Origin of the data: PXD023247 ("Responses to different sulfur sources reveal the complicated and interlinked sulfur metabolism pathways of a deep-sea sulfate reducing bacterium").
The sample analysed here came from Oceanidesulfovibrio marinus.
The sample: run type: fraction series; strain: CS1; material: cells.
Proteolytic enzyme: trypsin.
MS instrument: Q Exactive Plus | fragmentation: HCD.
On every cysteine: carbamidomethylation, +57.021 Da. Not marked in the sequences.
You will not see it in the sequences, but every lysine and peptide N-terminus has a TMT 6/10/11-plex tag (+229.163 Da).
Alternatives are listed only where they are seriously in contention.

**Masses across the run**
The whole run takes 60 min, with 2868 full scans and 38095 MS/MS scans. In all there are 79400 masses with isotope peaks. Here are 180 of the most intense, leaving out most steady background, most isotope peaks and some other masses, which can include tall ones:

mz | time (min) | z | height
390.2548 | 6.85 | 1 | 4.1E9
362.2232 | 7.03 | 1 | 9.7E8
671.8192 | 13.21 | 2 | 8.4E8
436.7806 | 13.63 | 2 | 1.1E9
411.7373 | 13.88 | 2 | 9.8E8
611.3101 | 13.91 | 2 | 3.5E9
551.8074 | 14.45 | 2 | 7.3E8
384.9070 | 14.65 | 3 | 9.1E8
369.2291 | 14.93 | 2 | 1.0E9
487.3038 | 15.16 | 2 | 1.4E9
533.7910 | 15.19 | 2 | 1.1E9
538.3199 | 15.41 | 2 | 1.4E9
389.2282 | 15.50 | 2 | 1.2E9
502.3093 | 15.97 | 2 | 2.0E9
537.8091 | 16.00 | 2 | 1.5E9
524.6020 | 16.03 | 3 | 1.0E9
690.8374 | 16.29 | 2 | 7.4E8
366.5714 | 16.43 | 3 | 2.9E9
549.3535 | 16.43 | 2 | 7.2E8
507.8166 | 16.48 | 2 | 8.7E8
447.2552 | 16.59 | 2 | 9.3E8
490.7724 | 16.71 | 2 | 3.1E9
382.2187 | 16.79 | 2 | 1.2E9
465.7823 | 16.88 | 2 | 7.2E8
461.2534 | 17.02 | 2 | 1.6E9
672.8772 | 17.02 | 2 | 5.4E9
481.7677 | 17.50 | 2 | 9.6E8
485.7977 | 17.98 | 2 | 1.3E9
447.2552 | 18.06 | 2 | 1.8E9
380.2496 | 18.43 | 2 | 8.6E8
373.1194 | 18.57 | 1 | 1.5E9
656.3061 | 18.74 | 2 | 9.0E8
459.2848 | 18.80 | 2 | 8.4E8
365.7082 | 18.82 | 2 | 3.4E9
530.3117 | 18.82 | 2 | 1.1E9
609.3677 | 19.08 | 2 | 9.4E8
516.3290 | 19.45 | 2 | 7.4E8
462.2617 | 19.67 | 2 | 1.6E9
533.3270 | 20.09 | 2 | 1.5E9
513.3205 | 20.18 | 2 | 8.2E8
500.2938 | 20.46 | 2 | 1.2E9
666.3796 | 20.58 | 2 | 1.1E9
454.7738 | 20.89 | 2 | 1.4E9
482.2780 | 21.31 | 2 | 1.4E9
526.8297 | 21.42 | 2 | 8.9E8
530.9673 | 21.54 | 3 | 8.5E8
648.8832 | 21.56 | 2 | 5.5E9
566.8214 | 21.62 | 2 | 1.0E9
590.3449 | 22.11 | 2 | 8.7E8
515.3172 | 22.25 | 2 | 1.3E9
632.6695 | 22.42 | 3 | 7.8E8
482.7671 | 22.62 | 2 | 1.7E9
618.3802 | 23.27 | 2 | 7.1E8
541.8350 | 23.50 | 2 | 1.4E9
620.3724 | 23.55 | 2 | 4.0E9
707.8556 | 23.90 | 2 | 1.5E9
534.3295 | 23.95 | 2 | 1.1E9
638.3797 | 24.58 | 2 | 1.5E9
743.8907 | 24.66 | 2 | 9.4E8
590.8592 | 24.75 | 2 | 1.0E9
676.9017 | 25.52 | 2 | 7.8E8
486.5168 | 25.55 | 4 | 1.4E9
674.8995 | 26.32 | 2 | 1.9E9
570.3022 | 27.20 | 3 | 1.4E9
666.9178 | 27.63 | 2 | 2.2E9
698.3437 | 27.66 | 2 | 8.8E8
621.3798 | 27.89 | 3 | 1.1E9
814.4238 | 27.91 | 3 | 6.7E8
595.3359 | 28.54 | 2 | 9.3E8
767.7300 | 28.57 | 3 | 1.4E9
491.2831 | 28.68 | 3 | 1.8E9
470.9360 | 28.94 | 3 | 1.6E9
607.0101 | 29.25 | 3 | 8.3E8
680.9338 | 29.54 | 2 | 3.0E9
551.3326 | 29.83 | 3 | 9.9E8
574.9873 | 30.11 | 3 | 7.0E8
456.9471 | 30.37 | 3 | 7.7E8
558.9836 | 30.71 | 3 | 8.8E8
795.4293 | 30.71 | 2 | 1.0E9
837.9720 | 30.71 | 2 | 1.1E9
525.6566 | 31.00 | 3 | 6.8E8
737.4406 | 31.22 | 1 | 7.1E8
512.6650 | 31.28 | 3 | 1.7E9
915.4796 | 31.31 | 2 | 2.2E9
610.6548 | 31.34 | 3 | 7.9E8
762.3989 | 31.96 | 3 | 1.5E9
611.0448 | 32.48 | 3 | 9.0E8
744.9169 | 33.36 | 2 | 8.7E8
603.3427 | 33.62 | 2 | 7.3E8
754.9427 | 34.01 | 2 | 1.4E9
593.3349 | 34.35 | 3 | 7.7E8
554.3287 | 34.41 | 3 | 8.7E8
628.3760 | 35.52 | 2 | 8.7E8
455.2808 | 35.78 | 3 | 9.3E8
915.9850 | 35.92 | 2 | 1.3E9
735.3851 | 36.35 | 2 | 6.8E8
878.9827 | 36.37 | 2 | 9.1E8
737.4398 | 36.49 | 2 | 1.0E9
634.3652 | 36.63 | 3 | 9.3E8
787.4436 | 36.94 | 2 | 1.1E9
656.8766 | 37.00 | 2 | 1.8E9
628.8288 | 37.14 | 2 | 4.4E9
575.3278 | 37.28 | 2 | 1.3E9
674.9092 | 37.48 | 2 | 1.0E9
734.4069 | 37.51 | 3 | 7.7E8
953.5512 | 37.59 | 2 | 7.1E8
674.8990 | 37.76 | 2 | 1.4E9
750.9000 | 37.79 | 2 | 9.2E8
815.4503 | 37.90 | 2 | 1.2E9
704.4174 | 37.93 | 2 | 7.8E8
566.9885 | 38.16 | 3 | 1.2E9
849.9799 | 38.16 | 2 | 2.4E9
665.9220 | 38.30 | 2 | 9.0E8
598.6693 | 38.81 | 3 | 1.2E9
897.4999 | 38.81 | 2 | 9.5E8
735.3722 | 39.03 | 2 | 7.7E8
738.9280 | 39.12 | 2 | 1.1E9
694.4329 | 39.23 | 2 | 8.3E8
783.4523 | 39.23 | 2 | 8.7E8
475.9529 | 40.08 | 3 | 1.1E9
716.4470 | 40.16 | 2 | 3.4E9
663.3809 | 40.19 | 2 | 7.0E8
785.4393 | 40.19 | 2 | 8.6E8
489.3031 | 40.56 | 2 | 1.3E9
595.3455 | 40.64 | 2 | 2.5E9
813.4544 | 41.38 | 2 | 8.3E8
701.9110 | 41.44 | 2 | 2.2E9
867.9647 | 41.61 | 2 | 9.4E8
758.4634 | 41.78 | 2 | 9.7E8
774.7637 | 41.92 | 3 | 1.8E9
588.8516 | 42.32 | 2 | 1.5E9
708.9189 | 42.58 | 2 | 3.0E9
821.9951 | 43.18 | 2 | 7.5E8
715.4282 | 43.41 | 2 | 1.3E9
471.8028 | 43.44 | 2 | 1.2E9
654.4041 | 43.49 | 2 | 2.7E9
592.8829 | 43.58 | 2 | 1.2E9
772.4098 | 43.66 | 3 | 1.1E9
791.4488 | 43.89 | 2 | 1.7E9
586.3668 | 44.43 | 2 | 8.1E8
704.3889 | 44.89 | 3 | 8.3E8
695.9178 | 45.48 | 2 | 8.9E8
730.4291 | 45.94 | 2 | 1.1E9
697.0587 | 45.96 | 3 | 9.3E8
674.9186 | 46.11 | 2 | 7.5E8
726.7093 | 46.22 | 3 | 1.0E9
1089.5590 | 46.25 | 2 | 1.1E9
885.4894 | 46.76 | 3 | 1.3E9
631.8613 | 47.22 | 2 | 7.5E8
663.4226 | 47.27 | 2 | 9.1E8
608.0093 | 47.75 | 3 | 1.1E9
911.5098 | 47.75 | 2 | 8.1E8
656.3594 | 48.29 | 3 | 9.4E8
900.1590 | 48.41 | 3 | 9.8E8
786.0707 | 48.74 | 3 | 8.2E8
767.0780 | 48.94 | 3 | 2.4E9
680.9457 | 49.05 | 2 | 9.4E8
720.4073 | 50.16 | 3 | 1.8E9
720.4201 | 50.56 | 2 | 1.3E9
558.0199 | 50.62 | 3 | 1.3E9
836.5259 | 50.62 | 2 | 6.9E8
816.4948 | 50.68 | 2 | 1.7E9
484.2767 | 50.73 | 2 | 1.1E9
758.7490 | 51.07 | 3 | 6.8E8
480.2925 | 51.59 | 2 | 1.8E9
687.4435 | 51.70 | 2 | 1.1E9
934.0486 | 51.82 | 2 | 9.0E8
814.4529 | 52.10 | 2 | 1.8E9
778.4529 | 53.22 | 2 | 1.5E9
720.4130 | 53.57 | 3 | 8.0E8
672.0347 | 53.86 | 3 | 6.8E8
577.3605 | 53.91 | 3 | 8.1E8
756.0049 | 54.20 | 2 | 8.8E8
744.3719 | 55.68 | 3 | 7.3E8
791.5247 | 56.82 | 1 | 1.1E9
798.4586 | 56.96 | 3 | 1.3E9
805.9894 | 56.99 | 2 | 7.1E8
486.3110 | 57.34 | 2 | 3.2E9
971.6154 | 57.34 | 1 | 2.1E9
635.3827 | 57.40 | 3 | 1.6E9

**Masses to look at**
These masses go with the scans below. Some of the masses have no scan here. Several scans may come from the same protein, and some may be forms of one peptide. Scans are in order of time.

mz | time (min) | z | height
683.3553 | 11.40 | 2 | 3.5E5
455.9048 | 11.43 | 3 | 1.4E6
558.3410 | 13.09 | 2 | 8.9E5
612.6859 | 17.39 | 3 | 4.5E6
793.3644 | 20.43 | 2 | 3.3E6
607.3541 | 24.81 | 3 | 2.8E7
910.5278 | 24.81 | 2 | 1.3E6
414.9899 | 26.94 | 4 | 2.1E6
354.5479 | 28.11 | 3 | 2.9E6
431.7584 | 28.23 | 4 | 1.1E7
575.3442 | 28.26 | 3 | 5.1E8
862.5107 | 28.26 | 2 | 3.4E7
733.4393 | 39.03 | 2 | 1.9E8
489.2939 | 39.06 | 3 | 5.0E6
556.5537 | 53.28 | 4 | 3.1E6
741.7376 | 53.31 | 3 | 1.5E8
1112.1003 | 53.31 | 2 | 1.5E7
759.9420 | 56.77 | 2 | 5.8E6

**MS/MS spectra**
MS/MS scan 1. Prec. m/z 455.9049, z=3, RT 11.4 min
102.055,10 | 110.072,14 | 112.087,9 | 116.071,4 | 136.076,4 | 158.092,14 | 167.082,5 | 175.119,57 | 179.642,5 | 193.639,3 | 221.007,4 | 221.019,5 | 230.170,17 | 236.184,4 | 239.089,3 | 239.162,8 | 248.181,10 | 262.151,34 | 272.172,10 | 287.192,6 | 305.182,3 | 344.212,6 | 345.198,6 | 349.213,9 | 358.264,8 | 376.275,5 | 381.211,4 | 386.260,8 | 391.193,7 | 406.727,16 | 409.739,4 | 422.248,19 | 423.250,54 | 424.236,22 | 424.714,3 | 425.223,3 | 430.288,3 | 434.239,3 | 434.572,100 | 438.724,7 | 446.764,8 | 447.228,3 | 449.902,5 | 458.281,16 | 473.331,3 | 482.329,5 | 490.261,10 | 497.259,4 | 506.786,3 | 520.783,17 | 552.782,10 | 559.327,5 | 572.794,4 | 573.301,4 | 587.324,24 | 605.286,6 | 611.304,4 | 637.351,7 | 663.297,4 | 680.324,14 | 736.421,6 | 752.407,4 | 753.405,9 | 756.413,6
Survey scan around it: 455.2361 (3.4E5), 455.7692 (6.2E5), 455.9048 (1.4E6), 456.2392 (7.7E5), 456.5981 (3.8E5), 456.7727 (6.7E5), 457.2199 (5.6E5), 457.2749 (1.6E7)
Proposed peptide: RLM[Oxidation]DDVESR (prob. 0.99)
Fragment annotation:
102.055,10 <immonium E> | 110.072,14 <unassigned> | 112.087,9 <immonium R-NH3> | 116.071,4 <unassigned> | 136.076,4 <unassigned> | 158.092,14 <y1-NH3> | 167.082,5 <unassigned> | 175.119,57 <y1> | 179.642,5 <unassigned> | 193.639,3 <b1++> | 221.007,4 <unassigned> | 221.019,5 <unassigned> | 230.170,17 <tag ion> | 236.184,4 <unassigned> | 239.089,3 <unassigned> | 239.162,8 <unassigned> | 248.181,10 <unassigned> | 262.151,34 <y2> | 272.172,10 <unassigned> | 287.192,6 <unassigned> | 305.182,3 <unassigned> | 344.212,6 <unassigned> | 345.198,6 <unassigned> | 349.213,9 <unassigned> | 358.264,8 <unassigned> | 376.275,5 <unassigned> | 381.211,4 <b4++> | 386.260,8 <unassigned> | 391.193,7 <y3> | 406.727,16 <unassigned> | 409.739,4 <unassigned> | 422.248,19 <unassigned> | 423.250,54 <unassigned> | 424.236,22 <unassigned> | 424.714,3 <unassigned> | 425.223,3 <unassigned> | 430.288,3 <unassigned> | 434.239,3 <unassigned> | 434.572,100 <parent-CH4SO+++> | 438.724,7 <b5++> | 446.764,8 <unassigned> | 447.228,3 <unassigned> | 449.902,5 <parent-H2O+++> | 458.281,16 <unassigned> | 473.331,3 <unassigned> | 482.329,5 <b2-NH3> | 490.261,10 <y4> | 497.259,4 <unassigned> | 506.786,3 <unassigned> | 520.783,17 <unassigned> | 552.782,10 <b7++> | 559.327,5 <unassigned> | 572.794,4 <unassigned> | 573.301,4 <unassigned> | 587.324,24 <unassigned> | 605.286,6 <y5> | 611.304,4 <unassigned> | 637.351,7 <unassigned> | 663.297,4 <unassigned> | 680.324,14 <unassigned> | 736.421,6 <unassigned> | 752.407,4 <unassigned> | 753.405,9 <unassigned> | 756.413,6 <unassigned>

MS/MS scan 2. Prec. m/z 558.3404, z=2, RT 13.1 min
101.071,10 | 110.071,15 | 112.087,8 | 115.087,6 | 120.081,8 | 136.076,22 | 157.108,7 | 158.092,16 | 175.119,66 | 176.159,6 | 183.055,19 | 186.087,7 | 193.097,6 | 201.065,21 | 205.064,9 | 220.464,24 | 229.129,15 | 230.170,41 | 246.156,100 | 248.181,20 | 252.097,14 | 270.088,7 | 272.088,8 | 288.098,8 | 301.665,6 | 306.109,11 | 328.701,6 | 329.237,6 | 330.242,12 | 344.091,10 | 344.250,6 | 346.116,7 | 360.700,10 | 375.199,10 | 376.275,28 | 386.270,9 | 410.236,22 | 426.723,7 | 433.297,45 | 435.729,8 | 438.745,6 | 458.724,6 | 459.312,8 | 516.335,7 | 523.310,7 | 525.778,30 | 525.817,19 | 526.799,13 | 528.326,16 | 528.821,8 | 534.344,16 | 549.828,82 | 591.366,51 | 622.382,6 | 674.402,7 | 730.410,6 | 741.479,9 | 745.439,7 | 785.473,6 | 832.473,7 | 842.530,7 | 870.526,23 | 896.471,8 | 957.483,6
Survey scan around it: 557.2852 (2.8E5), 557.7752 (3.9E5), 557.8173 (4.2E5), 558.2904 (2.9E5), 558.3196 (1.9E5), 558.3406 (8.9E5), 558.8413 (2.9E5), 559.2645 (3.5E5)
Proposed peptide: RIIEEAR (prob. 0.40) / something unlisted (prob. 0.60)
Fragment annotation:
101.071,10 <unassigned> | 110.071,15 <unassigned> | 112.087,8 <immonium R-NH3> | 115.087,6 <unassigned> | 120.081,8 <unassigned> | 136.076,22 <unassigned> | 157.108,7 <y1-H2O> | 158.092,16 <y1-NH3> | 175.119,66 <y1> | 176.159,6 <unassigned> | 183.055,19 <unassigned> | 186.087,7 <unassigned> | 193.097,6 <unassigned> | 201.065,21 <unassigned> | 205.064,9 <unassigned> | 220.464,24 <unassigned> | 229.129,15 <y2-NH3> | 230.170,41 <tag ion> | 246.156,100 <y2> | 248.181,20 <unassigned> | 252.097,14 <unassigned> | 270.088,7 <unassigned> | 272.088,8 <unassigned> | 288.098,8 <unassigned> | 301.665,6 <unassigned> | 306.109,11 <unassigned> | 328.701,6 <unassigned> | 329.237,6 <unassigned> | 330.242,12 <unassigned> | 344.091,10 <unassigned> | 344.250,6 <unassigned> | 346.116,7 <unassigned> | 360.700,10 <unassigned> | 375.199,10 <y3> | 376.275,28 <unassigned> | 386.270,9 <b1> | 410.236,22 <unassigned> | 426.723,7 <unassigned> | 433.297,45 <unassigned> | 435.729,8 <unassigned> | 438.745,6 <unassigned> | 458.724,6 <unassigned> | 459.312,8 <unassigned> | 516.335,7 <unassigned> | 523.310,7 <unassigned> | 525.778,30 <unassigned> | 525.817,19 <unassigned> | 526.799,13 <unassigned> | 528.326,16 <unassigned> | 528.821,8 <unassigned> | 534.344,16 <unassigned> | 549.828,82 <parent-NH3++> | 591.366,51 <unassigned> | 622.382,6 <unassigned> | 674.402,7 <unassigned> | 730.410,6 <y6> | 741.479,9 <b4> | 745.439,7 <unassigned> | 785.473,6 <unassigned> | 832.473,7 <unassigned> | 842.530,7 <a5> | 870.526,23 <b5> | 896.471,8 <unassigned> | 957.483,6 <unassigned>

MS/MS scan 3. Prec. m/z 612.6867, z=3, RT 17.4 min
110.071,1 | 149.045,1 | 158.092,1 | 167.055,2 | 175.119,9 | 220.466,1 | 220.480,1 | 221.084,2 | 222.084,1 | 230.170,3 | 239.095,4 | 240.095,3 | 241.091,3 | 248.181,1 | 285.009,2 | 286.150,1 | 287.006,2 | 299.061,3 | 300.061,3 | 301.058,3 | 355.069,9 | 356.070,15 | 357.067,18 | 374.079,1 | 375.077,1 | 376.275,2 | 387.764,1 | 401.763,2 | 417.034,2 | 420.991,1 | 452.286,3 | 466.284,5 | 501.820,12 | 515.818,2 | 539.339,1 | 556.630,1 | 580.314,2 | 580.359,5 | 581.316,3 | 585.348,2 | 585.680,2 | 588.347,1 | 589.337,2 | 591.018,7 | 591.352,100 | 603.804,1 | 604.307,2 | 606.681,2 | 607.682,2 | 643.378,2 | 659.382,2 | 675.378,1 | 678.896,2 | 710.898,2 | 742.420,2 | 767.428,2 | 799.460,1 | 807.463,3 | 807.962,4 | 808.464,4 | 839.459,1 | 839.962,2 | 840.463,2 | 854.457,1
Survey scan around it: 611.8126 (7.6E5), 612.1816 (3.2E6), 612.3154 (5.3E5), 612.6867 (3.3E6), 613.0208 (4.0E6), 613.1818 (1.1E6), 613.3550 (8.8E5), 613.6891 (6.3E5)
Proposed peptide: KSQEVM[Oxidation]ATALQR (prob. 0.90)
Fragment annotation:
110.071,1 <unassigned> | 149.045,1 <unassigned> | 158.092,1 <y1-NH3> | 167.055,2 <unassigned> | 175.119,9 <y1> | 220.466,1 <unassigned> | 220.480,1 <unassigned> | 221.084,2 <unassigned> | 222.084,1 <unassigned> | 230.170,3 <tag ion> | 239.095,4 <unassigned> | 240.095,3 <unassigned> | 241.091,3 <unassigned> | 248.181,1 <unassigned> | 285.009,2 <unassigned> | 286.150,1 <y2-NH3> | 287.006,2 <unassigned> | 299.061,3 <unassigned> | 300.061,3 <unassigned> | 301.058,3 <unassigned> | 355.069,9 <unassigned> | 356.070,15 <unassigned> | 357.067,18 <unassigned> | 374.079,1 <unassigned> | 375.077,1 <unassigned> | 376.275,2 <unassigned> | 387.764,1 <unassigned> | 401.763,2 <b3++> | 417.034,2 <unassigned> | 420.991,1 <unassigned> | 452.286,3 <unassigned> | 466.284,5 <b4++> | 501.820,12 <unassigned> | 515.818,2 <b5++> | 539.339,1 <unassigned> | 556.630,1 <unassigned> | 580.314,2 <unassigned> | 580.359,5 <unassigned> | 581.316,3 <unassigned> | 585.348,2 <unassigned> | 585.680,2 <unassigned> | 588.347,1 <y5> | 589.337,2 <b6++> | 591.018,7 <unassigned> | 591.352,100 <parent-CH4SO+++> | 603.804,1 <unassigned> | 604.307,2 <unassigned> | 606.681,2 <parent-H2O+++> | 607.682,2 <unassigned> | 643.378,2 <unassigned> | 659.382,2 <y6> | 675.378,1 <b8++> | 678.896,2 <unassigned> | 710.898,2 <b9++> | 742.420,2 <y7-CH4SO> | 767.428,2 <unassigned> | 799.460,1 <unassigned> | 807.463,3 <unassigned> | 807.962,4 <unassigned> | 808.464,4 <unassigned> | 839.459,1 <unassigned> | 839.962,2 <unassigned> | 840.463,2 <unassigned> | 854.457,1 <unassigned>

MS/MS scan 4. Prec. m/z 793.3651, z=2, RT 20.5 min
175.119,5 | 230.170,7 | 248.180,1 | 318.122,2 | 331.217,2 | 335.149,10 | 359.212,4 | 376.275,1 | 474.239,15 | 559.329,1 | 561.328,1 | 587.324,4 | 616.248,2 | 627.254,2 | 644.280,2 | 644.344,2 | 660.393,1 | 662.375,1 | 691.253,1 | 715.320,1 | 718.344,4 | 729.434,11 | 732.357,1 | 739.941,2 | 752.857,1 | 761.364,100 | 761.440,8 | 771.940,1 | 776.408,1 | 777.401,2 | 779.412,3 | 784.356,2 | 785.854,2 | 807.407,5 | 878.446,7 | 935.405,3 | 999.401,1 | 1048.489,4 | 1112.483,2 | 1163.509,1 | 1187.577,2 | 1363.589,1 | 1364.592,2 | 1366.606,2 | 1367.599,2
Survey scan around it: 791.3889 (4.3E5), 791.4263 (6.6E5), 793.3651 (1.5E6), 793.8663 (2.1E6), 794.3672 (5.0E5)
Proposed peptide: EDIGYAPM[Oxidation]ECR (prob. 0.99)
Fragment annotation:
175.119,5 <y1> | 230.170,7 <tag ion> | 248.180,1 <unassigned> | 318.122,2 <y2-NH3> | 331.217,2 <a1> | 335.149,10 <y2> | 359.212,4 <b1> | 376.275,1 <unassigned> | 474.239,15 <b2> | 559.329,1 <a3> | 561.328,1 <unassigned> | 587.324,4 <b3> | 616.248,2 <unassigned> | 627.254,2 <unassigned> | 644.280,2 <y5-CH4SO> | 644.344,2 <b4> | 660.393,1 <unassigned> | 662.375,1 <unassigned> | 691.253,1 <y5-NH3> | 715.320,1 <y6-CH4SO> | 718.344,4 <unassigned> | 729.434,11 <unassigned> | 732.357,1 <unassigned> | 739.941,2 <unassigned> | 752.857,1 <unassigned> | 761.364,100 <parent-CH4SO++> | 761.440,8 <unassigned> | 771.940,1 <unassigned> | 776.408,1 <unassigned> | 777.401,2 <unassigned> | 779.412,3 <a5> | 784.356,2 <parent-H2O++> | 785.854,2 <unassigned> | 807.407,5 <b5> | 878.446,7 <b6> | 935.405,3 <y8-CH4SO> | 999.401,1 <y8> | 1048.489,4 <y9-CH4SO> | 1112.483,2 <y9> | 1163.509,1 <y10-CH4SO> | 1187.577,2 <b9-CH4SO> | 1363.589,1 <unassigned> | 1364.592,2 <unassigned> | 1366.606,2 <unassigned> | 1367.599,2 <unassigned>

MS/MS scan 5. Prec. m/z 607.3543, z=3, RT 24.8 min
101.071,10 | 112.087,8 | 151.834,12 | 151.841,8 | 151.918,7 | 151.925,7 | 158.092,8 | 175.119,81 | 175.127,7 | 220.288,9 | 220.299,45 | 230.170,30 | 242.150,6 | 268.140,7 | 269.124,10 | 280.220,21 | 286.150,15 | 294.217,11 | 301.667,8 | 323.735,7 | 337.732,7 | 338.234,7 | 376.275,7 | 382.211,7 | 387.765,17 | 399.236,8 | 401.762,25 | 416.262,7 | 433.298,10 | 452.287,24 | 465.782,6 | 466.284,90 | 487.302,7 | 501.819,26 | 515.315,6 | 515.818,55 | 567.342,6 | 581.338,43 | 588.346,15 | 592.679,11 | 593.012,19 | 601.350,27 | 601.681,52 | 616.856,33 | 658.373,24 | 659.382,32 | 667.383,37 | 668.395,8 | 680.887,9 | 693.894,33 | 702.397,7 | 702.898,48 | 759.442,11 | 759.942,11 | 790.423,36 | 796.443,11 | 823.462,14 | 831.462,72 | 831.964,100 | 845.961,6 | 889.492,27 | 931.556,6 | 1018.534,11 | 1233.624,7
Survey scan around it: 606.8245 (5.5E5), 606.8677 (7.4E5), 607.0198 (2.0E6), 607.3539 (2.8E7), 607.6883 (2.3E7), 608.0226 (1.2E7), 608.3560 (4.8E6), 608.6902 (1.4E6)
Relative to scan 3, this peptide measures about 16.00 Da lighter. The peaks in common include that scan's b3++, b4++, b5++, y1, y5 and y6. Shifted by that mass, divided by the ion's charge: that scan's b6++ to 581.338, b8++ to 667.383, b9++ to 702.898.
Proposed peptide: KSQEVMATALQR (prob. 0.99)
Fragment annotation:
101.071,10 <immonium Q> | 112.087,8 <immonium R-NH3> | 151.834,12 <unassigned> | 151.841,8 <unassigned> | 151.918,7 <unassigned> | 151.925,7 <unassigned> | 158.092,8 <y1-NH3> | 175.119,81 <y1> | 175.127,7 <unassigned> | 220.288,9 <unassigned> | 220.299,45 <unassigned> | 230.170,30 <tag ion> | 242.150,6 <internal LQ> | 268.140,7 <unassigned> | 269.124,10 <unassigned> | 280.220,21 <unassigned> | 286.150,15 <y2-NH3> | 294.217,11 <b1++> | 301.667,8 <unassigned> | 323.735,7 <unassigned> | 337.732,7 <b2++> | 338.234,7 <unassigned> | 376.275,7 <unassigned> | 382.211,7 <unassigned> | 387.765,17 <unassigned> | 399.236,8 <y3-NH3> | 401.762,25 <b3++> | 416.262,7 <y3> | 433.298,10 <unassigned> | 452.287,24 <unassigned> | 465.782,6 <unassigned> | 466.284,90 <b4++> | 487.302,7 <y4> | 501.819,26 <unassigned> | 515.315,6 <unassigned> | 515.818,55 <b5++> | 567.342,6 <unassigned> | 581.338,43 <b6++> | 588.346,15 <y5> | 592.679,11 <unassigned> | 593.012,19 <unassigned> | 601.350,27 <parent-H2O+++> | 601.681,52 <parent-NH3+++> | 616.856,33 <b7++> | 658.373,24 <b8-H2O++> | 659.382,32 <y6> | 667.383,37 <b8++> | 668.395,8 <unassigned> | 680.887,9 <unassigned> | 693.894,33 <b9-H2O++> | 702.397,7 <unassigned> | 702.898,48 <b9++> | 759.442,11 <b10++> | 759.942,11 <b10++ M+1> | 790.423,36 <y7> | 796.443,11 <unassigned> | 823.462,14 <b11++> | 831.462,72 <unassigned> | 831.964,100 <unassigned> | 845.961,6 <unassigned> | 889.492,27 <y8> | 931.556,6 <b4> | 1018.534,11 <y9> | 1233.624,7 <y11>

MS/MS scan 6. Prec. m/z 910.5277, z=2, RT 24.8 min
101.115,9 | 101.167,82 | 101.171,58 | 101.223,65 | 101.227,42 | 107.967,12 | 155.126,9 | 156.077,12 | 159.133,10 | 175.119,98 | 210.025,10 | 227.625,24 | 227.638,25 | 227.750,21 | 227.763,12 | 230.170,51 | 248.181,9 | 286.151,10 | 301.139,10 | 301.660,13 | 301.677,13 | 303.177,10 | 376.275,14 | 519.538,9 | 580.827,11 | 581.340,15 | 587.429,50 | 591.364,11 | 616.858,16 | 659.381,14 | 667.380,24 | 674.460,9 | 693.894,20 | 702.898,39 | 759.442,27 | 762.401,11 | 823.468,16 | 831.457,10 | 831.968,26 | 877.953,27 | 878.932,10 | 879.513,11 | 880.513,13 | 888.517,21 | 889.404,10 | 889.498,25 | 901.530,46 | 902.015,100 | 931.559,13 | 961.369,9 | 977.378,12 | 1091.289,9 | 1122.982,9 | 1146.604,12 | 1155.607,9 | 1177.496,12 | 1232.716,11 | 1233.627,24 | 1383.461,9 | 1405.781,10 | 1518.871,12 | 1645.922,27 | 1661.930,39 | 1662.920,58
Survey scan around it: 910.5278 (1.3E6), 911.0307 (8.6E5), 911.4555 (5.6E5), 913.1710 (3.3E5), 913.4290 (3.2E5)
The same neutral mass as scan 5, at another charge and at about the same time. The peaks in common include scan 5's b8++, b9++, b10++, b11++, y1, y6, y8 and y11.
Proposed peptide: KSQEVMATALQR (prob. 0.99)
Fragment annotation:
101.115,9 <unassigned> | 101.167,82 <unassigned> | 101.171,58 <unassigned> | 101.223,65 <unassigned> | 101.227,42 <unassigned> | 107.967,12 <unassigned> | 155.126,9 <unassigned> | 156.077,12 <unassigned> | 159.133,10 <unassigned> | 175.119,98 <y1> | 210.025,10 <unassigned> | 227.625,24 <unassigned> | 227.638,25 <unassigned> | 227.750,21 <unassigned> | 227.763,12 <unassigned> | 230.170,51 <tag ion> | 248.181,9 <unassigned> | 286.151,10 <y2-NH3> | 301.139,10 <unassigned> | 301.660,13 <unassigned> | 301.677,13 <unassigned> | 303.177,10 <y2> | 376.275,14 <unassigned> | 519.538,9 <unassigned> | 580.827,11 <unassigned> | 581.340,15 <b6++> | 587.429,50 <b1> | 591.364,11 <unassigned> | 616.858,16 <b7++> | 659.381,14 <y6> | 667.380,24 <b8++> | 674.460,9 <b2> | 693.894,20 <b9-H2O++> | 702.898,39 <b9++> | 759.442,27 <b10++> | 762.401,11 <unassigned> | 823.468,16 <b11++> | 831.457,10 <unassigned> | 831.968,26 <unassigned> | 877.953,27 <unassigned> | 878.932,10 <unassigned> | 879.513,11 <unassigned> | 880.513,13 <unassigned> | 888.517,21 <unassigned> | 889.404,10 <unassigned> | 889.498,25 <y8> | 901.530,46 <parent-H2O++> | 902.015,100 <parent-NH3++> | 931.559,13 <b4> | 961.369,9 <unassigned> | 977.378,12 <unassigned> | 1091.289,9 <unassigned> | 1122.982,9 <unassigned> | 1146.604,12 <y10> | 1155.607,9 <unassigned> | 1177.496,12 <unassigned> | 1232.716,11 <b7> | 1233.627,24 <y11> | 1383.461,9 <unassigned> | 1405.781,10 <unassigned> | 1518.871,12 <unassigned> | 1645.922,27 <b11> | 1661.930,39 <unassigned> | 1662.920,58 <unassigned>

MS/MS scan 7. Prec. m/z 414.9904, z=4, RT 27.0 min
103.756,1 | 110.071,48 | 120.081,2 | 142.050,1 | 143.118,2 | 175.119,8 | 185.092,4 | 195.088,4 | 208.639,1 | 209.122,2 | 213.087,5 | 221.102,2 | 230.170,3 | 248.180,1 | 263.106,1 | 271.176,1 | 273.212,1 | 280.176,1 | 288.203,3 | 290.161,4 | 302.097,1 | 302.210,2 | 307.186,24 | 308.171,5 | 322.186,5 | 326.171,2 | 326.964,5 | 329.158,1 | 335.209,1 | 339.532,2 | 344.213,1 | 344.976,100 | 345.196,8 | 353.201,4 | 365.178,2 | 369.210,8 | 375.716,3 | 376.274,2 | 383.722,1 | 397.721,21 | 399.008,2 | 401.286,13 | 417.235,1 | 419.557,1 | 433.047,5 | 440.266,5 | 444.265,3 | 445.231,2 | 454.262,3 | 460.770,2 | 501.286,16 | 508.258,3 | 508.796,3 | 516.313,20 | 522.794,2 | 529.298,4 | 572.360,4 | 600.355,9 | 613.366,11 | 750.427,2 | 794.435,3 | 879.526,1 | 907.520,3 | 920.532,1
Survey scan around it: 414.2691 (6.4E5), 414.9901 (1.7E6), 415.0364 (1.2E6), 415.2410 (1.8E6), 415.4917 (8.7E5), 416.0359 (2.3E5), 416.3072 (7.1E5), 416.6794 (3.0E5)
Proposed peptide: DVGVHGIHPDIIR (prob. 0.99)
Fragment annotation:
103.756,1 <unassigned> | 110.071,48 <immonium H> | 120.081,2 <unassigned> | 142.050,1 <unassigned> | 143.118,2 <unassigned> | 175.119,8 <y1> | 185.092,4 <internal PD-CO> | 195.088,4 <internal HG> | 208.639,1 <unassigned> | 209.122,2 <unassigned> | 213.087,5 <internal PD> | 221.102,2 <unassigned> | 230.170,3 <tag ion> | 248.180,1 <unassigned> | 263.106,1 <unassigned> | 271.176,1 <y2-NH3> | 273.212,1 <unassigned> | 280.176,1 <unassigned> | 288.203,3 <y2> | 290.161,4 <unassigned> | 302.097,1 <unassigned> | 302.210,2 <unassigned> | 307.186,24 <y5++> | 308.171,5 <internal HGI> | 322.186,5 <unassigned> | 326.171,2 <internal PDI> | 326.964,5 <unassigned> | 329.158,1 <unassigned> | 335.209,1 <unassigned> | 339.532,2 <unassigned> | 344.213,1 <unassigned> | 344.976,100 <unassigned> | 345.196,8 <b1> | 353.201,4 <y9+++> | 365.178,2 <unassigned> | 369.210,8 <b5++> | 375.716,3 <y6++> | 376.274,2 <unassigned> | 383.722,1 <unassigned> | 397.721,21 <b6++> | 399.008,2 <unassigned> | 401.286,13 <y3> | 417.235,1 <unassigned> | 419.557,1 <b10+++> | 433.047,5 <unassigned> | 440.266,5 <unassigned> | 444.265,3 <b2> | 445.231,2 <internal HGIH> | 454.262,3 <b7++> | 460.770,2 <y8++> | 501.286,16 <b3> | 508.258,3 <unassigned> | 508.796,3 <unassigned> | 516.313,20 <y4> | 522.794,2 <b8++> | 529.298,4 <y9++> | 572.360,4 <a4> | 600.355,9 <b4> | 613.366,11 <y5> | 750.427,2 <y6> | 794.435,3 <b6> | 879.526,1 <a7> | 907.520,3 <b7> | 920.532,1 <y8>

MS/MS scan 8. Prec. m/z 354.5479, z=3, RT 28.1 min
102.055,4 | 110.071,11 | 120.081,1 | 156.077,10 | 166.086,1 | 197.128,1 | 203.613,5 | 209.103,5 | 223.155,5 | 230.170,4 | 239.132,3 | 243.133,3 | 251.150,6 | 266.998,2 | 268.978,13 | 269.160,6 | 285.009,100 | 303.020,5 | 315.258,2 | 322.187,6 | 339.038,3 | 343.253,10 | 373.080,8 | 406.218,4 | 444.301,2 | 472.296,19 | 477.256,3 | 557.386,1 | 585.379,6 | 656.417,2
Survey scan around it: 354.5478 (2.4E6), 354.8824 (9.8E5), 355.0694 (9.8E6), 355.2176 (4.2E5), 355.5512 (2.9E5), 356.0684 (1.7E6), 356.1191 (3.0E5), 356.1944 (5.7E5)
Proposed peptide: LELAHIH (prob. 0.99)
Fragment annotation:
102.055,4 <immonium E> | 110.071,11 <immonium H> | 120.081,1 <unassigned> | 156.077,10 <y1> | 166.086,1 <unassigned> | 197.128,1 <unassigned> | 203.613,5 <y3++> | 209.103,5 <unassigned> | 223.155,5 <unassigned> | 230.170,4 <tag ion> | 239.132,3 <y4++> | 243.133,3 <unassigned> | 251.150,6 <y2-H2O> | 266.998,2 <unassigned> | 268.978,13 <unassigned> | 269.160,6 <y2> | 285.009,100 <unassigned> | 303.020,5 <unassigned> | 315.258,2 <a1> | 322.187,6 <internal LAH> | 339.038,3 <unassigned> | 343.253,10 <b1> | 373.080,8 <unassigned> | 406.218,4 <y3> | 444.301,2 <a2> | 472.296,19 <b2> | 477.256,3 <y4> | 557.386,1 <a3> | 585.379,6 <b3> | 656.417,2 <b4>

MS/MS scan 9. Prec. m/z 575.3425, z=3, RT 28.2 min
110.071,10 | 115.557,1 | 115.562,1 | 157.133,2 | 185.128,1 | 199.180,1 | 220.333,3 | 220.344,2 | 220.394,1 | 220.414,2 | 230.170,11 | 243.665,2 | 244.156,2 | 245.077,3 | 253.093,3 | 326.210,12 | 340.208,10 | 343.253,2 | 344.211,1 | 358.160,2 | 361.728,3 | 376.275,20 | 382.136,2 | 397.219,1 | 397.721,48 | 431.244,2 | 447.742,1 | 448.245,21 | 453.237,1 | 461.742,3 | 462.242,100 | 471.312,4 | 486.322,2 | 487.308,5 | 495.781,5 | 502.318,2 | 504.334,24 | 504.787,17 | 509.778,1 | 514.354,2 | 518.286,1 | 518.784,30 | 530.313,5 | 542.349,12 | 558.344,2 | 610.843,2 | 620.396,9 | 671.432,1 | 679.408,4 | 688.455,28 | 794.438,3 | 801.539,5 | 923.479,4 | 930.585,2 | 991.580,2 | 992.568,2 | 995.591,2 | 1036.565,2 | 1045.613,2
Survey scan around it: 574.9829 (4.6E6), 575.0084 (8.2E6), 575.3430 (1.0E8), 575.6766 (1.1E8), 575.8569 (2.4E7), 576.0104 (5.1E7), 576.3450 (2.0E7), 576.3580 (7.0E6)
Proposed peptide: LQAHDEILAQK (prob. 0.99)
Fragment annotation:
110.071,10 <immonium H> | 115.557,1 <unassigned> | 115.562,1 <unassigned> | 157.133,2 <internal LA-CO> | 185.128,1 <internal LA> | 199.180,1 <unassigned> | 220.333,3 <unassigned> | 220.344,2 <unassigned> | 220.394,1 <unassigned> | 220.414,2 <unassigned> | 230.170,11 <tag ion> | 243.665,2 <unassigned> | 244.156,2 <y2-NH3++> | 245.077,3 <internal DE> | 253.093,3 <internal HD> | 326.210,12 <unassigned> | 340.208,10 <b4++> | 343.253,2 <b1> | 344.211,1 <unassigned> | 358.160,2 <internal DEI> | 361.728,3 <unassigned> | 376.275,20 <y1> | 382.136,2 <internal HDE> | 397.219,1 <unassigned> | 397.721,48 <b5++> | 431.244,2 <unassigned> | 447.742,1 <unassigned> | 448.245,21 <unassigned> | 453.237,1 <b6-H2O++> | 461.742,3 <unassigned> | 462.242,100 <b6++> | 471.312,4 <b2> | 486.322,2 <y2-H2O> | 487.308,5 <y2-NH3> | 495.781,5 <unassigned> | 502.318,2 <unassigned> | 504.334,24 <y2> | 504.787,17 <unassigned> | 509.778,1 <b7-H2O++> | 514.354,2 <a3> | 518.286,1 <unassigned> | 518.784,30 <b7++> | 530.313,5 <unassigned> | 542.349,12 <b3> | 558.344,2 <y3-NH3> | 610.843,2 <b9++> | 620.396,9 <unassigned> | 671.432,1 <y4-NH3> | 679.408,4 <b4> | 688.455,28 <y4> | 794.438,3 <b5> | 801.539,5 <y5> | 923.479,4 <b6> | 930.585,2 <y6> | 991.580,2 <unassigned> | 992.568,2 <unassigned> | 995.591,2 <unassigned> | 1036.565,2 <b7> | 1045.613,2 <y7>

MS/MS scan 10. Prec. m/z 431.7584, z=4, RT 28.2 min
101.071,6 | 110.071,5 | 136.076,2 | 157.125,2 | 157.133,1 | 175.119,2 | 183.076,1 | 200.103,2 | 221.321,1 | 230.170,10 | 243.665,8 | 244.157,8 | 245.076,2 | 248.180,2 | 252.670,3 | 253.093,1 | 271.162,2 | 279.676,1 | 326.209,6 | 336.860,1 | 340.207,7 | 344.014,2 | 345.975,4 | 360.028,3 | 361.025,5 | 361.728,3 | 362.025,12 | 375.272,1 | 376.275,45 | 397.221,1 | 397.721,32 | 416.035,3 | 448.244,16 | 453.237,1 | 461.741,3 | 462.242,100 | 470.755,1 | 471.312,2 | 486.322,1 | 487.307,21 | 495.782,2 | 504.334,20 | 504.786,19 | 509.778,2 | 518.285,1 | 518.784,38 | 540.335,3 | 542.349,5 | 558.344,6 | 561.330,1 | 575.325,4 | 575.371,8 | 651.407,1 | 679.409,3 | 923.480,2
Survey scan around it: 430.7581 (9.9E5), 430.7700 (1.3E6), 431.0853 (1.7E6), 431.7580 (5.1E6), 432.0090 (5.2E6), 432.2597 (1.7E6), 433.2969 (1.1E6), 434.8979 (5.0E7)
The same neutral mass as scan 9, at another charge and at about the same time. The peaks in common include that scan's b4, b4++, b5++, b6, b6++, b7++, y1 and y2.
Proposed peptide: LQAHDEILAQK (prob. 0.99)
Fragment annotation:
101.071,6 <immonium Q> | 110.071,5 <immonium H> | 136.076,2 <unassigned> | 157.125,2 <unassigned> | 157.133,1 <unassigned> | 175.119,2 <unassigned> | 183.076,1 <unassigned> | 200.103,2 <internal QA> | 221.321,1 <unassigned> | 230.170,10 <tag ion> | 243.665,8 <unassigned> | 244.157,8 <y2-NH3++> | 245.076,2 <internal DE> | 248.180,2 <unassigned> | 252.670,3 <y2++> | 253.093,1 <internal HD> | 271.162,2 <unassigned> | 279.676,1 <y3-NH3++> | 326.209,6 <unassigned> | 336.860,1 <unassigned> | 340.207,7 <b4++> | 344.014,2 <unassigned> | 345.975,4 <unassigned> | 360.028,3 <unassigned> | 361.025,5 <unassigned> | 361.728,3 <unassigned> | 362.025,12 <unassigned> | 375.272,1 <unassigned> | 376.275,45 <y1> | 397.221,1 <unassigned> | 397.721,32 <b5++> | 416.035,3 <unassigned> | 448.244,16 <unassigned> | 453.237,1 <b6-H2O++> | 461.741,3 <unassigned> | 462.242,100 <b6++> | 470.755,1 <unassigned> | 471.312,2 <b2> | 486.322,1 <y2-H2O> | 487.307,21 <y2-NH3> | 495.782,2 <unassigned> | 504.334,20 <y2> | 504.786,19 <unassigned> | 509.778,2 <b7-H2O++> | 518.285,1 <unassigned> | 518.784,38 <b7++> | 540.335,3 <unassigned> | 542.349,5 <b3> | 558.344,6 <y3-NH3> | 561.330,1 <unassigned> | 575.325,4 <b8++> | 575.371,8 <y3> | 651.407,1 <unassigned> | 679.409,3 <b4> | 923.480,2 <b6>

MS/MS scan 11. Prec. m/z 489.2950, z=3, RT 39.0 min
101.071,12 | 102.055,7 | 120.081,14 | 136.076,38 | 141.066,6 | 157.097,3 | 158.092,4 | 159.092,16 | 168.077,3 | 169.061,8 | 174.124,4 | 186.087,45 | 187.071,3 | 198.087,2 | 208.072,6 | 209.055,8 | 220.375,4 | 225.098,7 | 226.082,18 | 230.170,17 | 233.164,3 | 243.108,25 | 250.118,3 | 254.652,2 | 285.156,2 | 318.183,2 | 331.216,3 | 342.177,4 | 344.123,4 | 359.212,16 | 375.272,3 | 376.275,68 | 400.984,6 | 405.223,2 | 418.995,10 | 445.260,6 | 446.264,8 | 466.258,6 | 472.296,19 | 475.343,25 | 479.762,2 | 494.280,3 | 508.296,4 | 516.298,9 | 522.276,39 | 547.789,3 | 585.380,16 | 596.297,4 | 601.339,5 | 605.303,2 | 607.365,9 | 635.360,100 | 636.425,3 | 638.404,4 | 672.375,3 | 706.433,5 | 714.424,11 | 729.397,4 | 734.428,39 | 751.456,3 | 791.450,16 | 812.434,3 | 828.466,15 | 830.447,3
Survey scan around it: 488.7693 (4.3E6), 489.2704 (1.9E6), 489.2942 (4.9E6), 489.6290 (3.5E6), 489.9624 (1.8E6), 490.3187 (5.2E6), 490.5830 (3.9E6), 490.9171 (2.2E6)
Proposed peptide: ELLENYVK (prob. 0.99)
Fragment annotation:
101.071,12 <unassigned> | 102.055,7 <immonium E> | 120.081,14 <unassigned> | 136.076,38 <immonium Y> | 141.066,6 <unassigned> | 157.097,3 <unassigned> | 158.092,4 <unassigned> | 159.092,16 <unassigned> | 168.077,3 <unassigned> | 169.061,8 <unassigned> | 174.124,4 <unassigned> | 186.087,45 <unassigned> | 187.071,3 <unassigned> | 198.087,2 <unassigned> | 208.072,6 <unassigned> | 209.055,8 <unassigned> | 220.375,4 <unassigned> | 225.098,7 <unassigned> | 226.082,18 <unassigned> | 230.170,17 <tag ion> | 233.164,3 <unassigned> | 243.108,25 <unassigned> | 250.118,3 <unassigned> | 254.652,2 <unassigned> | 285.156,2 <unassigned> | 318.183,2 <unassigned> | 331.216,3 <a1> | 342.177,4 <unassigned> | 344.123,4 <unassigned> | 359.212,16 <b1> | 375.272,3 <unassigned> | 376.275,68 <y1> | 400.984,6 <unassigned> | 405.223,2 <unassigned> | 418.995,10 <unassigned> | 445.260,6 <unassigned> | 446.264,8 <unassigned> | 466.258,6 <unassigned> | 472.296,19 <b2> | 475.343,25 <y2> | 479.762,2 <unassigned> | 494.280,3 <unassigned> | 508.296,4 <unassigned> | 516.298,9 <unassigned> | 522.276,39 <unassigned> | 547.789,3 <unassigned> | 585.380,16 <b3> | 596.297,4 <unassigned> | 601.339,5 <unassigned> | 605.303,2 <unassigned> | 607.365,9 <unassigned> | 635.360,100 <unassigned> | 636.425,3 <unassigned> | 638.404,4 <y3> | 672.375,3 <unassigned> | 706.433,5 <unassigned> | 714.424,11 <b4> | 729.397,4 <unassigned> | 734.428,39 <unassigned> | 751.456,3 <unassigned> | 791.450,16 <unassigned> | 812.434,3 <unassigned> | 828.466,15 <b5> | 830.447,3 <unassigned>

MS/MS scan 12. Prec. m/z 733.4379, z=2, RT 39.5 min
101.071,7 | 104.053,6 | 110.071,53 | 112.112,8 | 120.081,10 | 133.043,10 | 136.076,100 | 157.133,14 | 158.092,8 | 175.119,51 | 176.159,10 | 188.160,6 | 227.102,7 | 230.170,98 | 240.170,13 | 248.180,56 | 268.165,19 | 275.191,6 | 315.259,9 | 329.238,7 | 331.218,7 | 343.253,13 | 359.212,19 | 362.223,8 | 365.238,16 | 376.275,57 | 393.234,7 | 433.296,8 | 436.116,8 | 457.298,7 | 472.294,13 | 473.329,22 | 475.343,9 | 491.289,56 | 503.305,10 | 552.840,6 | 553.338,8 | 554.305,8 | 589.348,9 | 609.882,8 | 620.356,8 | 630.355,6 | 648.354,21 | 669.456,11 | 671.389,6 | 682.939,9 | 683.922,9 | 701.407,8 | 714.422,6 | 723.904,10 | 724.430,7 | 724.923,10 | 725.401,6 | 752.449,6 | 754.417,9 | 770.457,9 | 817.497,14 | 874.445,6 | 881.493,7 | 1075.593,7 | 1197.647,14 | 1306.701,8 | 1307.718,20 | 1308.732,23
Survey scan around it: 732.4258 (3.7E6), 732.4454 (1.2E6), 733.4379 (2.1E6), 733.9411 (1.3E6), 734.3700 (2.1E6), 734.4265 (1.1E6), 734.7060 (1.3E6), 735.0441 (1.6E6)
Same neutral mass as scan 11, in a different charge state and at about the same time. Recurring here: that scan's b1, b2, b4, y1 and y2.
Proposed peptide: ELLENYVK (prob. 0.99)
Fragment annotation:
101.071,7 <unassigned> | 104.053,6 <unassigned> | 110.071,53 <unassigned> | 112.112,8 <unassigned> | 120.081,10 <unassigned> | 133.043,10 <unassigned> | 136.076,100 <immonium Y> | 157.133,14 <unassigned> | 158.092,8 <unassigned> | 175.119,51 <unassigned> | 176.159,10 <unassigned> | 188.160,6 <unassigned> | 227.102,7 <unassigned> | 230.170,98 <tag ion> | 240.170,13 <unassigned> | 248.180,56 <unassigned> | 268.165,19 <unassigned> | 275.191,6 <unassigned> | 315.259,9 <unassigned> | 329.238,7 <unassigned> | 331.218,7 <a1> | 343.253,13 <unassigned> | 359.212,19 <b1> | 362.223,8 <unassigned> | 365.238,16 <unassigned> | 376.275,57 <y1> | 393.234,7 <unassigned> | 433.296,8 <unassigned> | 436.116,8 <unassigned> | 457.298,7 <unassigned> | 472.294,13 <b2> | 473.329,22 <unassigned> | 475.343,9 <y2> | 491.289,56 <unassigned> | 503.305,10 <unassigned> | 552.840,6 <unassigned> | 553.338,8 <unassigned> | 554.305,8 <unassigned> | 589.348,9 <unassigned> | 609.882,8 <unassigned> | 620.356,8 <unassigned> | 630.355,6 <unassigned> | 648.354,21 <unassigned> | 669.456,11 <unassigned> | 671.389,6 <unassigned> | 682.939,9 <unassigned> | 683.922,9 <unassigned> | 701.407,8 <unassigned> | 714.422,6 <b4> | 723.904,10 <unassigned> | 724.430,7 <parent-H2O++> | 724.923,10 <parent-NH3++> | 725.401,6 <unassigned> | 752.449,6 <y4> | 754.417,9 <unassigned> | 770.457,9 <unassigned> | 817.497,14 <unassigned> | 874.445,6 <unassigned> | 881.493,7 <y5> | 1075.593,7 <unassigned> | 1197.647,14 <unassigned> | 1306.701,8 <unassigned> | 1307.718,20 <unassigned> | 1308.732,23 <unassigned>

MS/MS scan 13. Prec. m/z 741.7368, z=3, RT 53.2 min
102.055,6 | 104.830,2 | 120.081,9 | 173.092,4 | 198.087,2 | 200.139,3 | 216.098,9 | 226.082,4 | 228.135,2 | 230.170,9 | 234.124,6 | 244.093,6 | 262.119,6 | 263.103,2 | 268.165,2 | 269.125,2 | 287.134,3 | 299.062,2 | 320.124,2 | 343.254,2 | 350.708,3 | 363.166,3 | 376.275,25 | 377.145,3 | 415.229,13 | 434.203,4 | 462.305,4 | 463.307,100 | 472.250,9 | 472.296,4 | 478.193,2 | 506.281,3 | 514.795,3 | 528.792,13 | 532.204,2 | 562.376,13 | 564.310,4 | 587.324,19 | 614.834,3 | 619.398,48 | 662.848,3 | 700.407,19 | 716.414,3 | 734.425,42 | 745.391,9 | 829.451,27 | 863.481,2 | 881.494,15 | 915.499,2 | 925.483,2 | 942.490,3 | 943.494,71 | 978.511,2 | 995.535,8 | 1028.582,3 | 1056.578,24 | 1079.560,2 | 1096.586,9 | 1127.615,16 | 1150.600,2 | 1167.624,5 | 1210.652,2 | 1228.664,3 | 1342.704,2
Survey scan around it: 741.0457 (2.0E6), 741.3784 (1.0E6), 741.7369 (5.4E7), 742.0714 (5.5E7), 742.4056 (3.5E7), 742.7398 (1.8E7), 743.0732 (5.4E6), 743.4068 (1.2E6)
Proposed peptide: LEDLENIATNFDGVSK (prob. 0.99)
Fragment annotation:
102.055,6 <immonium E> | 104.830,2 <unassigned> | 120.081,9 <immonium F> | 173.092,4 <internal AT> | 198.087,2 <internal TN-H2O> | 200.139,3 <internal NI-CO> | 216.098,9 <internal TN> | 226.082,4 <internal EN-H2O> | 228.135,2 <internal NI> | 230.170,9 <tag ion> | 234.124,6 <internal NF-CO> | 244.093,6 <internal EN> | 262.119,6 <internal NF> | 263.103,2 <internal FD> | 268.165,2 <unassigned> | 269.125,2 <internal ATN-H2O> | 287.134,3 <internal ATN> | 299.062,2 <unassigned> | 320.124,2 <internal FDG> | 343.254,2 <b1> | 350.708,3 <unassigned> | 363.166,3 <internal TNF> | 376.275,25 <y1> | 377.145,3 <internal NFD> | 415.229,13 <unassigned> | 434.203,4 <internal ATNF> | 462.305,4 <unassigned> | 463.307,100 <y2> | 472.250,9 <unassigned> | 472.296,4 <b2> | 478.193,2 <internal TNFD> | 506.281,3 <unassigned> | 514.795,3 <unassigned> | 528.792,13 <unassigned> | 532.204,2 <unassigned> | 562.376,13 <y3> | 564.310,4 <unassigned> | 587.324,19 <b3> | 614.834,3 <unassigned> | 619.398,48 <y4> | 662.848,3 <unassigned> | 700.407,19 <b4> | 716.414,3 <y5-H2O> | 734.425,42 <y5> | 745.391,9 <unassigned> | 829.451,27 <b5> | 863.481,2 <y6-H2O> | 881.494,15 <y6> | 915.499,2 <a6> | 925.483,2 <b6-H2O> | 942.490,3 <unassigned> | 943.494,71 <b6> | 978.511,2 <y7-NH3> | 995.535,8 <y7> | 1028.582,3 <a7> | 1056.578,24 <b7> | 1079.560,2 <y8-NH3> | 1096.586,9 <y8> | 1127.615,16 <b8> | 1150.600,2 <y9-NH3> | 1167.624,5 <y9> | 1210.652,2 <b9-H2O> | 1228.664,3 <b9> | 1342.704,2 <b10>

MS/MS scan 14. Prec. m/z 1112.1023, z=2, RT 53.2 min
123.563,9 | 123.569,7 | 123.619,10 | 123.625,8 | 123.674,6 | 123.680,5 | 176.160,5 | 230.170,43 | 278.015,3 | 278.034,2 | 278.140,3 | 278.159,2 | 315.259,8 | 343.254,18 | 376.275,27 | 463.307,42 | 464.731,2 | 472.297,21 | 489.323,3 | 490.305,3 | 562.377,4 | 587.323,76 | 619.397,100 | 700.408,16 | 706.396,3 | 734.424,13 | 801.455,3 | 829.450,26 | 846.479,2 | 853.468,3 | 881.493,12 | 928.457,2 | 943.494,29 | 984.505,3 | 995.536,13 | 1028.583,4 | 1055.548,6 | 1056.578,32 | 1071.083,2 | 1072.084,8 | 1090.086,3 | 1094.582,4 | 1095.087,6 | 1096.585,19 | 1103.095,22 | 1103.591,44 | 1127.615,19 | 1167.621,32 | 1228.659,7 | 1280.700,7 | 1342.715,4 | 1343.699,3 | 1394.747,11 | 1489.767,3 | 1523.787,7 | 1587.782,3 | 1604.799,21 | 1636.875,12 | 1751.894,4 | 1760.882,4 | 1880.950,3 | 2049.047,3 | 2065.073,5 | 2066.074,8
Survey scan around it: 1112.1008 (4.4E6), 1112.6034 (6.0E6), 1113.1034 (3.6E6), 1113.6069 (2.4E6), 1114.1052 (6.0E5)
The same neutral mass as scan 13, at another charge and at about the same time. Shared peaks include that scan's y2, y3, y4, y5, y6, y7, y8 and y9.
Proposed peptide: LEDLENIATNFDGVSK (prob. 0.99)
Fragment annotation:
123.563,9 <unassigned> | 123.569,7 <unassigned> | 123.619,10 <unassigned> | 123.625,8 <unassigned> | 123.674,6 <unassigned> | 123.680,5 <unassigned> | 176.160,5 <unassigned> | 230.170,43 <tag ion> | 278.015,3 <unassigned> | 278.034,2 <unassigned> | 278.140,3 <unassigned> | 278.159,2 <unassigned> | 315.259,8 <a1> | 343.254,18 <b1> | 376.275,27 <y1> | 463.307,42 <y2> | 464.731,2 <unassigned> | 472.297,21 <b2> | 489.323,3 <unassigned> | 490.305,3 <unassigned> | 562.377,4 <y3> | 587.323,76 <b3> | 619.397,100 <y4> | 700.408,16 <b4> | 706.396,3 <unassigned> | 734.424,13 <y5> | 801.455,3 <a5> | 829.450,26 <b5> | 846.479,2 <unassigned> | 853.468,3 <unassigned> | 881.493,12 <y6> | 928.457,2 <unassigned> | 943.494,29 <b6> | 984.505,3 <unassigned> | 995.536,13 <y7> | 1028.583,4 <a7> | 1055.548,6 <unassigned> | 1056.578,32 <b7> | 1071.083,2 <unassigned> | 1072.084,8 <unassigned> | 1090.086,3 <unassigned> | 1094.582,4 <unassigned> | 1095.087,6 <unassigned> | 1096.585,19 <y8> | 1103.095,22 <parent-H2O++> | 1103.591,44 <parent-NH3++> | 1127.615,19 <b8> | 1167.621,32 <y9> | 1228.659,7 <b9> | 1280.700,7 <y10> | 1342.715,4 <b10> | 1343.699,3 <unassigned> | 1394.747,11 <y11> | 1489.767,3 <b11> | 1523.787,7 <y12> | 1587.782,3 <b12-NH3> | 1604.799,21 <b12> | 1636.875,12 <y13> | 1751.894,4 <y14> | 1760.882,4 <b14> | 1880.950,3 <y15> | 2049.047,3 <unassigned> | 2065.073,5 <unassigned> | 2066.074,8 <unassigned>

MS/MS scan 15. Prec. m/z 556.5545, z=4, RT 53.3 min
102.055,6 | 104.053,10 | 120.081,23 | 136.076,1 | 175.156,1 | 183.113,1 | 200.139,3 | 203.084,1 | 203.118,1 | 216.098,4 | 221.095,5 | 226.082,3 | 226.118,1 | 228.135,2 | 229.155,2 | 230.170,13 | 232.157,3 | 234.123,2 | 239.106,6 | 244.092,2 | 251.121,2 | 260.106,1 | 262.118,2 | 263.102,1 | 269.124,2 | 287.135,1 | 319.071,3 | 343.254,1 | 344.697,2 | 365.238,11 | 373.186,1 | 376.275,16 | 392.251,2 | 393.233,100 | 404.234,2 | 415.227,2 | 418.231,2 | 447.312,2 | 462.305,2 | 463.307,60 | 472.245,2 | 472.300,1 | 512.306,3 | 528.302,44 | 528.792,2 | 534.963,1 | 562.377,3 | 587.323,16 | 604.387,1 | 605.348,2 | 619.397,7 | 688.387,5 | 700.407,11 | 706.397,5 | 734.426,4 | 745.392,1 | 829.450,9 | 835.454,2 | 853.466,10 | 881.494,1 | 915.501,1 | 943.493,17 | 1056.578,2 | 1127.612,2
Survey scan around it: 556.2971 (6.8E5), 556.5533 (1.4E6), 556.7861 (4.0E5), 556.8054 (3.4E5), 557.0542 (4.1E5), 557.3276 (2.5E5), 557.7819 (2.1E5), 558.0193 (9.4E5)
Same neutral mass as scan 13, at another charge and at about the same time. The peaks in common include scan 13's b7, b8, y1, y2, y3, y4, y5 and y6.
Proposed peptide: LEDLENIATNFDGVSK (prob. 0.99)
Fragment annotation:
102.055,6 <immonium E> | 104.053,10 <unassigned> | 120.081,23 <immonium F> | 136.076,1 <unassigned> | 175.156,1 <unassigned> | 183.113,1 <unassigned> | 200.139,3 <unassigned> | 203.084,1 <unassigned> | 203.118,1 <unassigned> | 216.098,4 <unassigned> | 221.095,5 <unassigned> | 226.082,3 <unassigned> | 226.118,1 <unassigned> | 228.135,2 <unassigned> | 229.155,2 <unassigned> | 230.170,13 <tag ion> | 232.157,3 <y2++> | 234.123,2 <unassigned> | 239.106,6 <unassigned> | 244.092,2 <unassigned> | 251.121,2 <unassigned> | 260.106,1 <unassigned> | 262.118,2 <unassigned> | 263.102,1 <unassigned> | 269.124,2 <internal ATN-H2O> | 287.135,1 <internal ATN> | 319.071,3 <unassigned> | 343.254,1 <b1> | 344.697,2 <unassigned> | 365.238,11 <unassigned> | 373.186,1 <unassigned> | 376.275,16 <y1> | 392.251,2 <unassigned> | 393.233,100 <unassigned> | 404.234,2 <unassigned> | 415.227,2 <unassigned> | 418.231,2 <unassigned> | 447.312,2 <unassigned> | 462.305,2 <unassigned> | 463.307,60 <y2> | 472.245,2 <unassigned> | 472.300,1 <b2> | 512.306,3 <unassigned> | 528.302,44 <unassigned> | 528.792,2 <unassigned> | 534.963,1 <unassigned> | 562.377,3 <y3> | 587.323,16 <b3> | 604.387,1 <unassigned> | 605.348,2 <unassigned> | 619.397,7 <y4> | 688.387,5 <unassigned> | 700.407,11 <b4> | 706.397,5 <unassigned> | 734.426,4 <y5> | 745.392,1 <unassigned> | 829.450,9 <b5> | 835.454,2 <unassigned> | 853.466,10 <unassigned> | 881.494,1 <y6> | 915.501,1 <a6> | 943.493,17 <b6> | 1056.578,2 <b7> | 1127.612,2 <b8>

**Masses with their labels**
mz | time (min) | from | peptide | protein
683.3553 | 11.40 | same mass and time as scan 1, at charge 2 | RLM[Oxidation]DDVESR | rny
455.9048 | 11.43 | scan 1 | RLM[Oxidation]DDVESR | rny
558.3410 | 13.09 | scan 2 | RIIEEAR (only a guess) | rny, if the peptide is right
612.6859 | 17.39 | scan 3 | KSQEVM[Oxidation]ATALQR | rny
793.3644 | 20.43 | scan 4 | EDIGYAPM[Oxidation]ECR | dnaX
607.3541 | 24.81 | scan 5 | KSQEVMATALQR | rny
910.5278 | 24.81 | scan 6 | KSQEVMATALQR | rny
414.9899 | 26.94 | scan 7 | DVGVHGIHPDIIR | rny
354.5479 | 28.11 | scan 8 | LELAHIH | dnaX
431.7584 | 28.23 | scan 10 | LQAHDEILAQK | rny
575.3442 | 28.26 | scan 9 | LQAHDEILAQK | rny
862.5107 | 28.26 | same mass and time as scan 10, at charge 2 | LQAHDEILAQK | rny
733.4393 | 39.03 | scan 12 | ELLENYVK | rny
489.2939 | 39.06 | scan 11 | ELLENYVK | rny
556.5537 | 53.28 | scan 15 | LEDLENIATNFDGVSK | rny
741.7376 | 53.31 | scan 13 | LEDLENIATNFDGVSK | rny
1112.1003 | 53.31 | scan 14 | LEDLENIATNFDGVSK | rny
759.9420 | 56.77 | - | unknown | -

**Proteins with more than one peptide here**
- Scans 1, 3, 5, 6, 7, 9, 10, 11, 12, 13, 14 and 15: 6 peptides of Ribonuclease Y (rny, A0A6P1ZJR1). These scans cover residues 60-70, 158-166, 189-200, 309-321, 436-443 and 445-460 of its 520 residues. Scan 2 may belong here too.
- Scans 4 and 8: 2 peptides of DNA polymerase III subunit gamma/tau (dnaX, A0ABX6NKG0). These scans cover residues 108-118 and 322-328 of its 702 residues.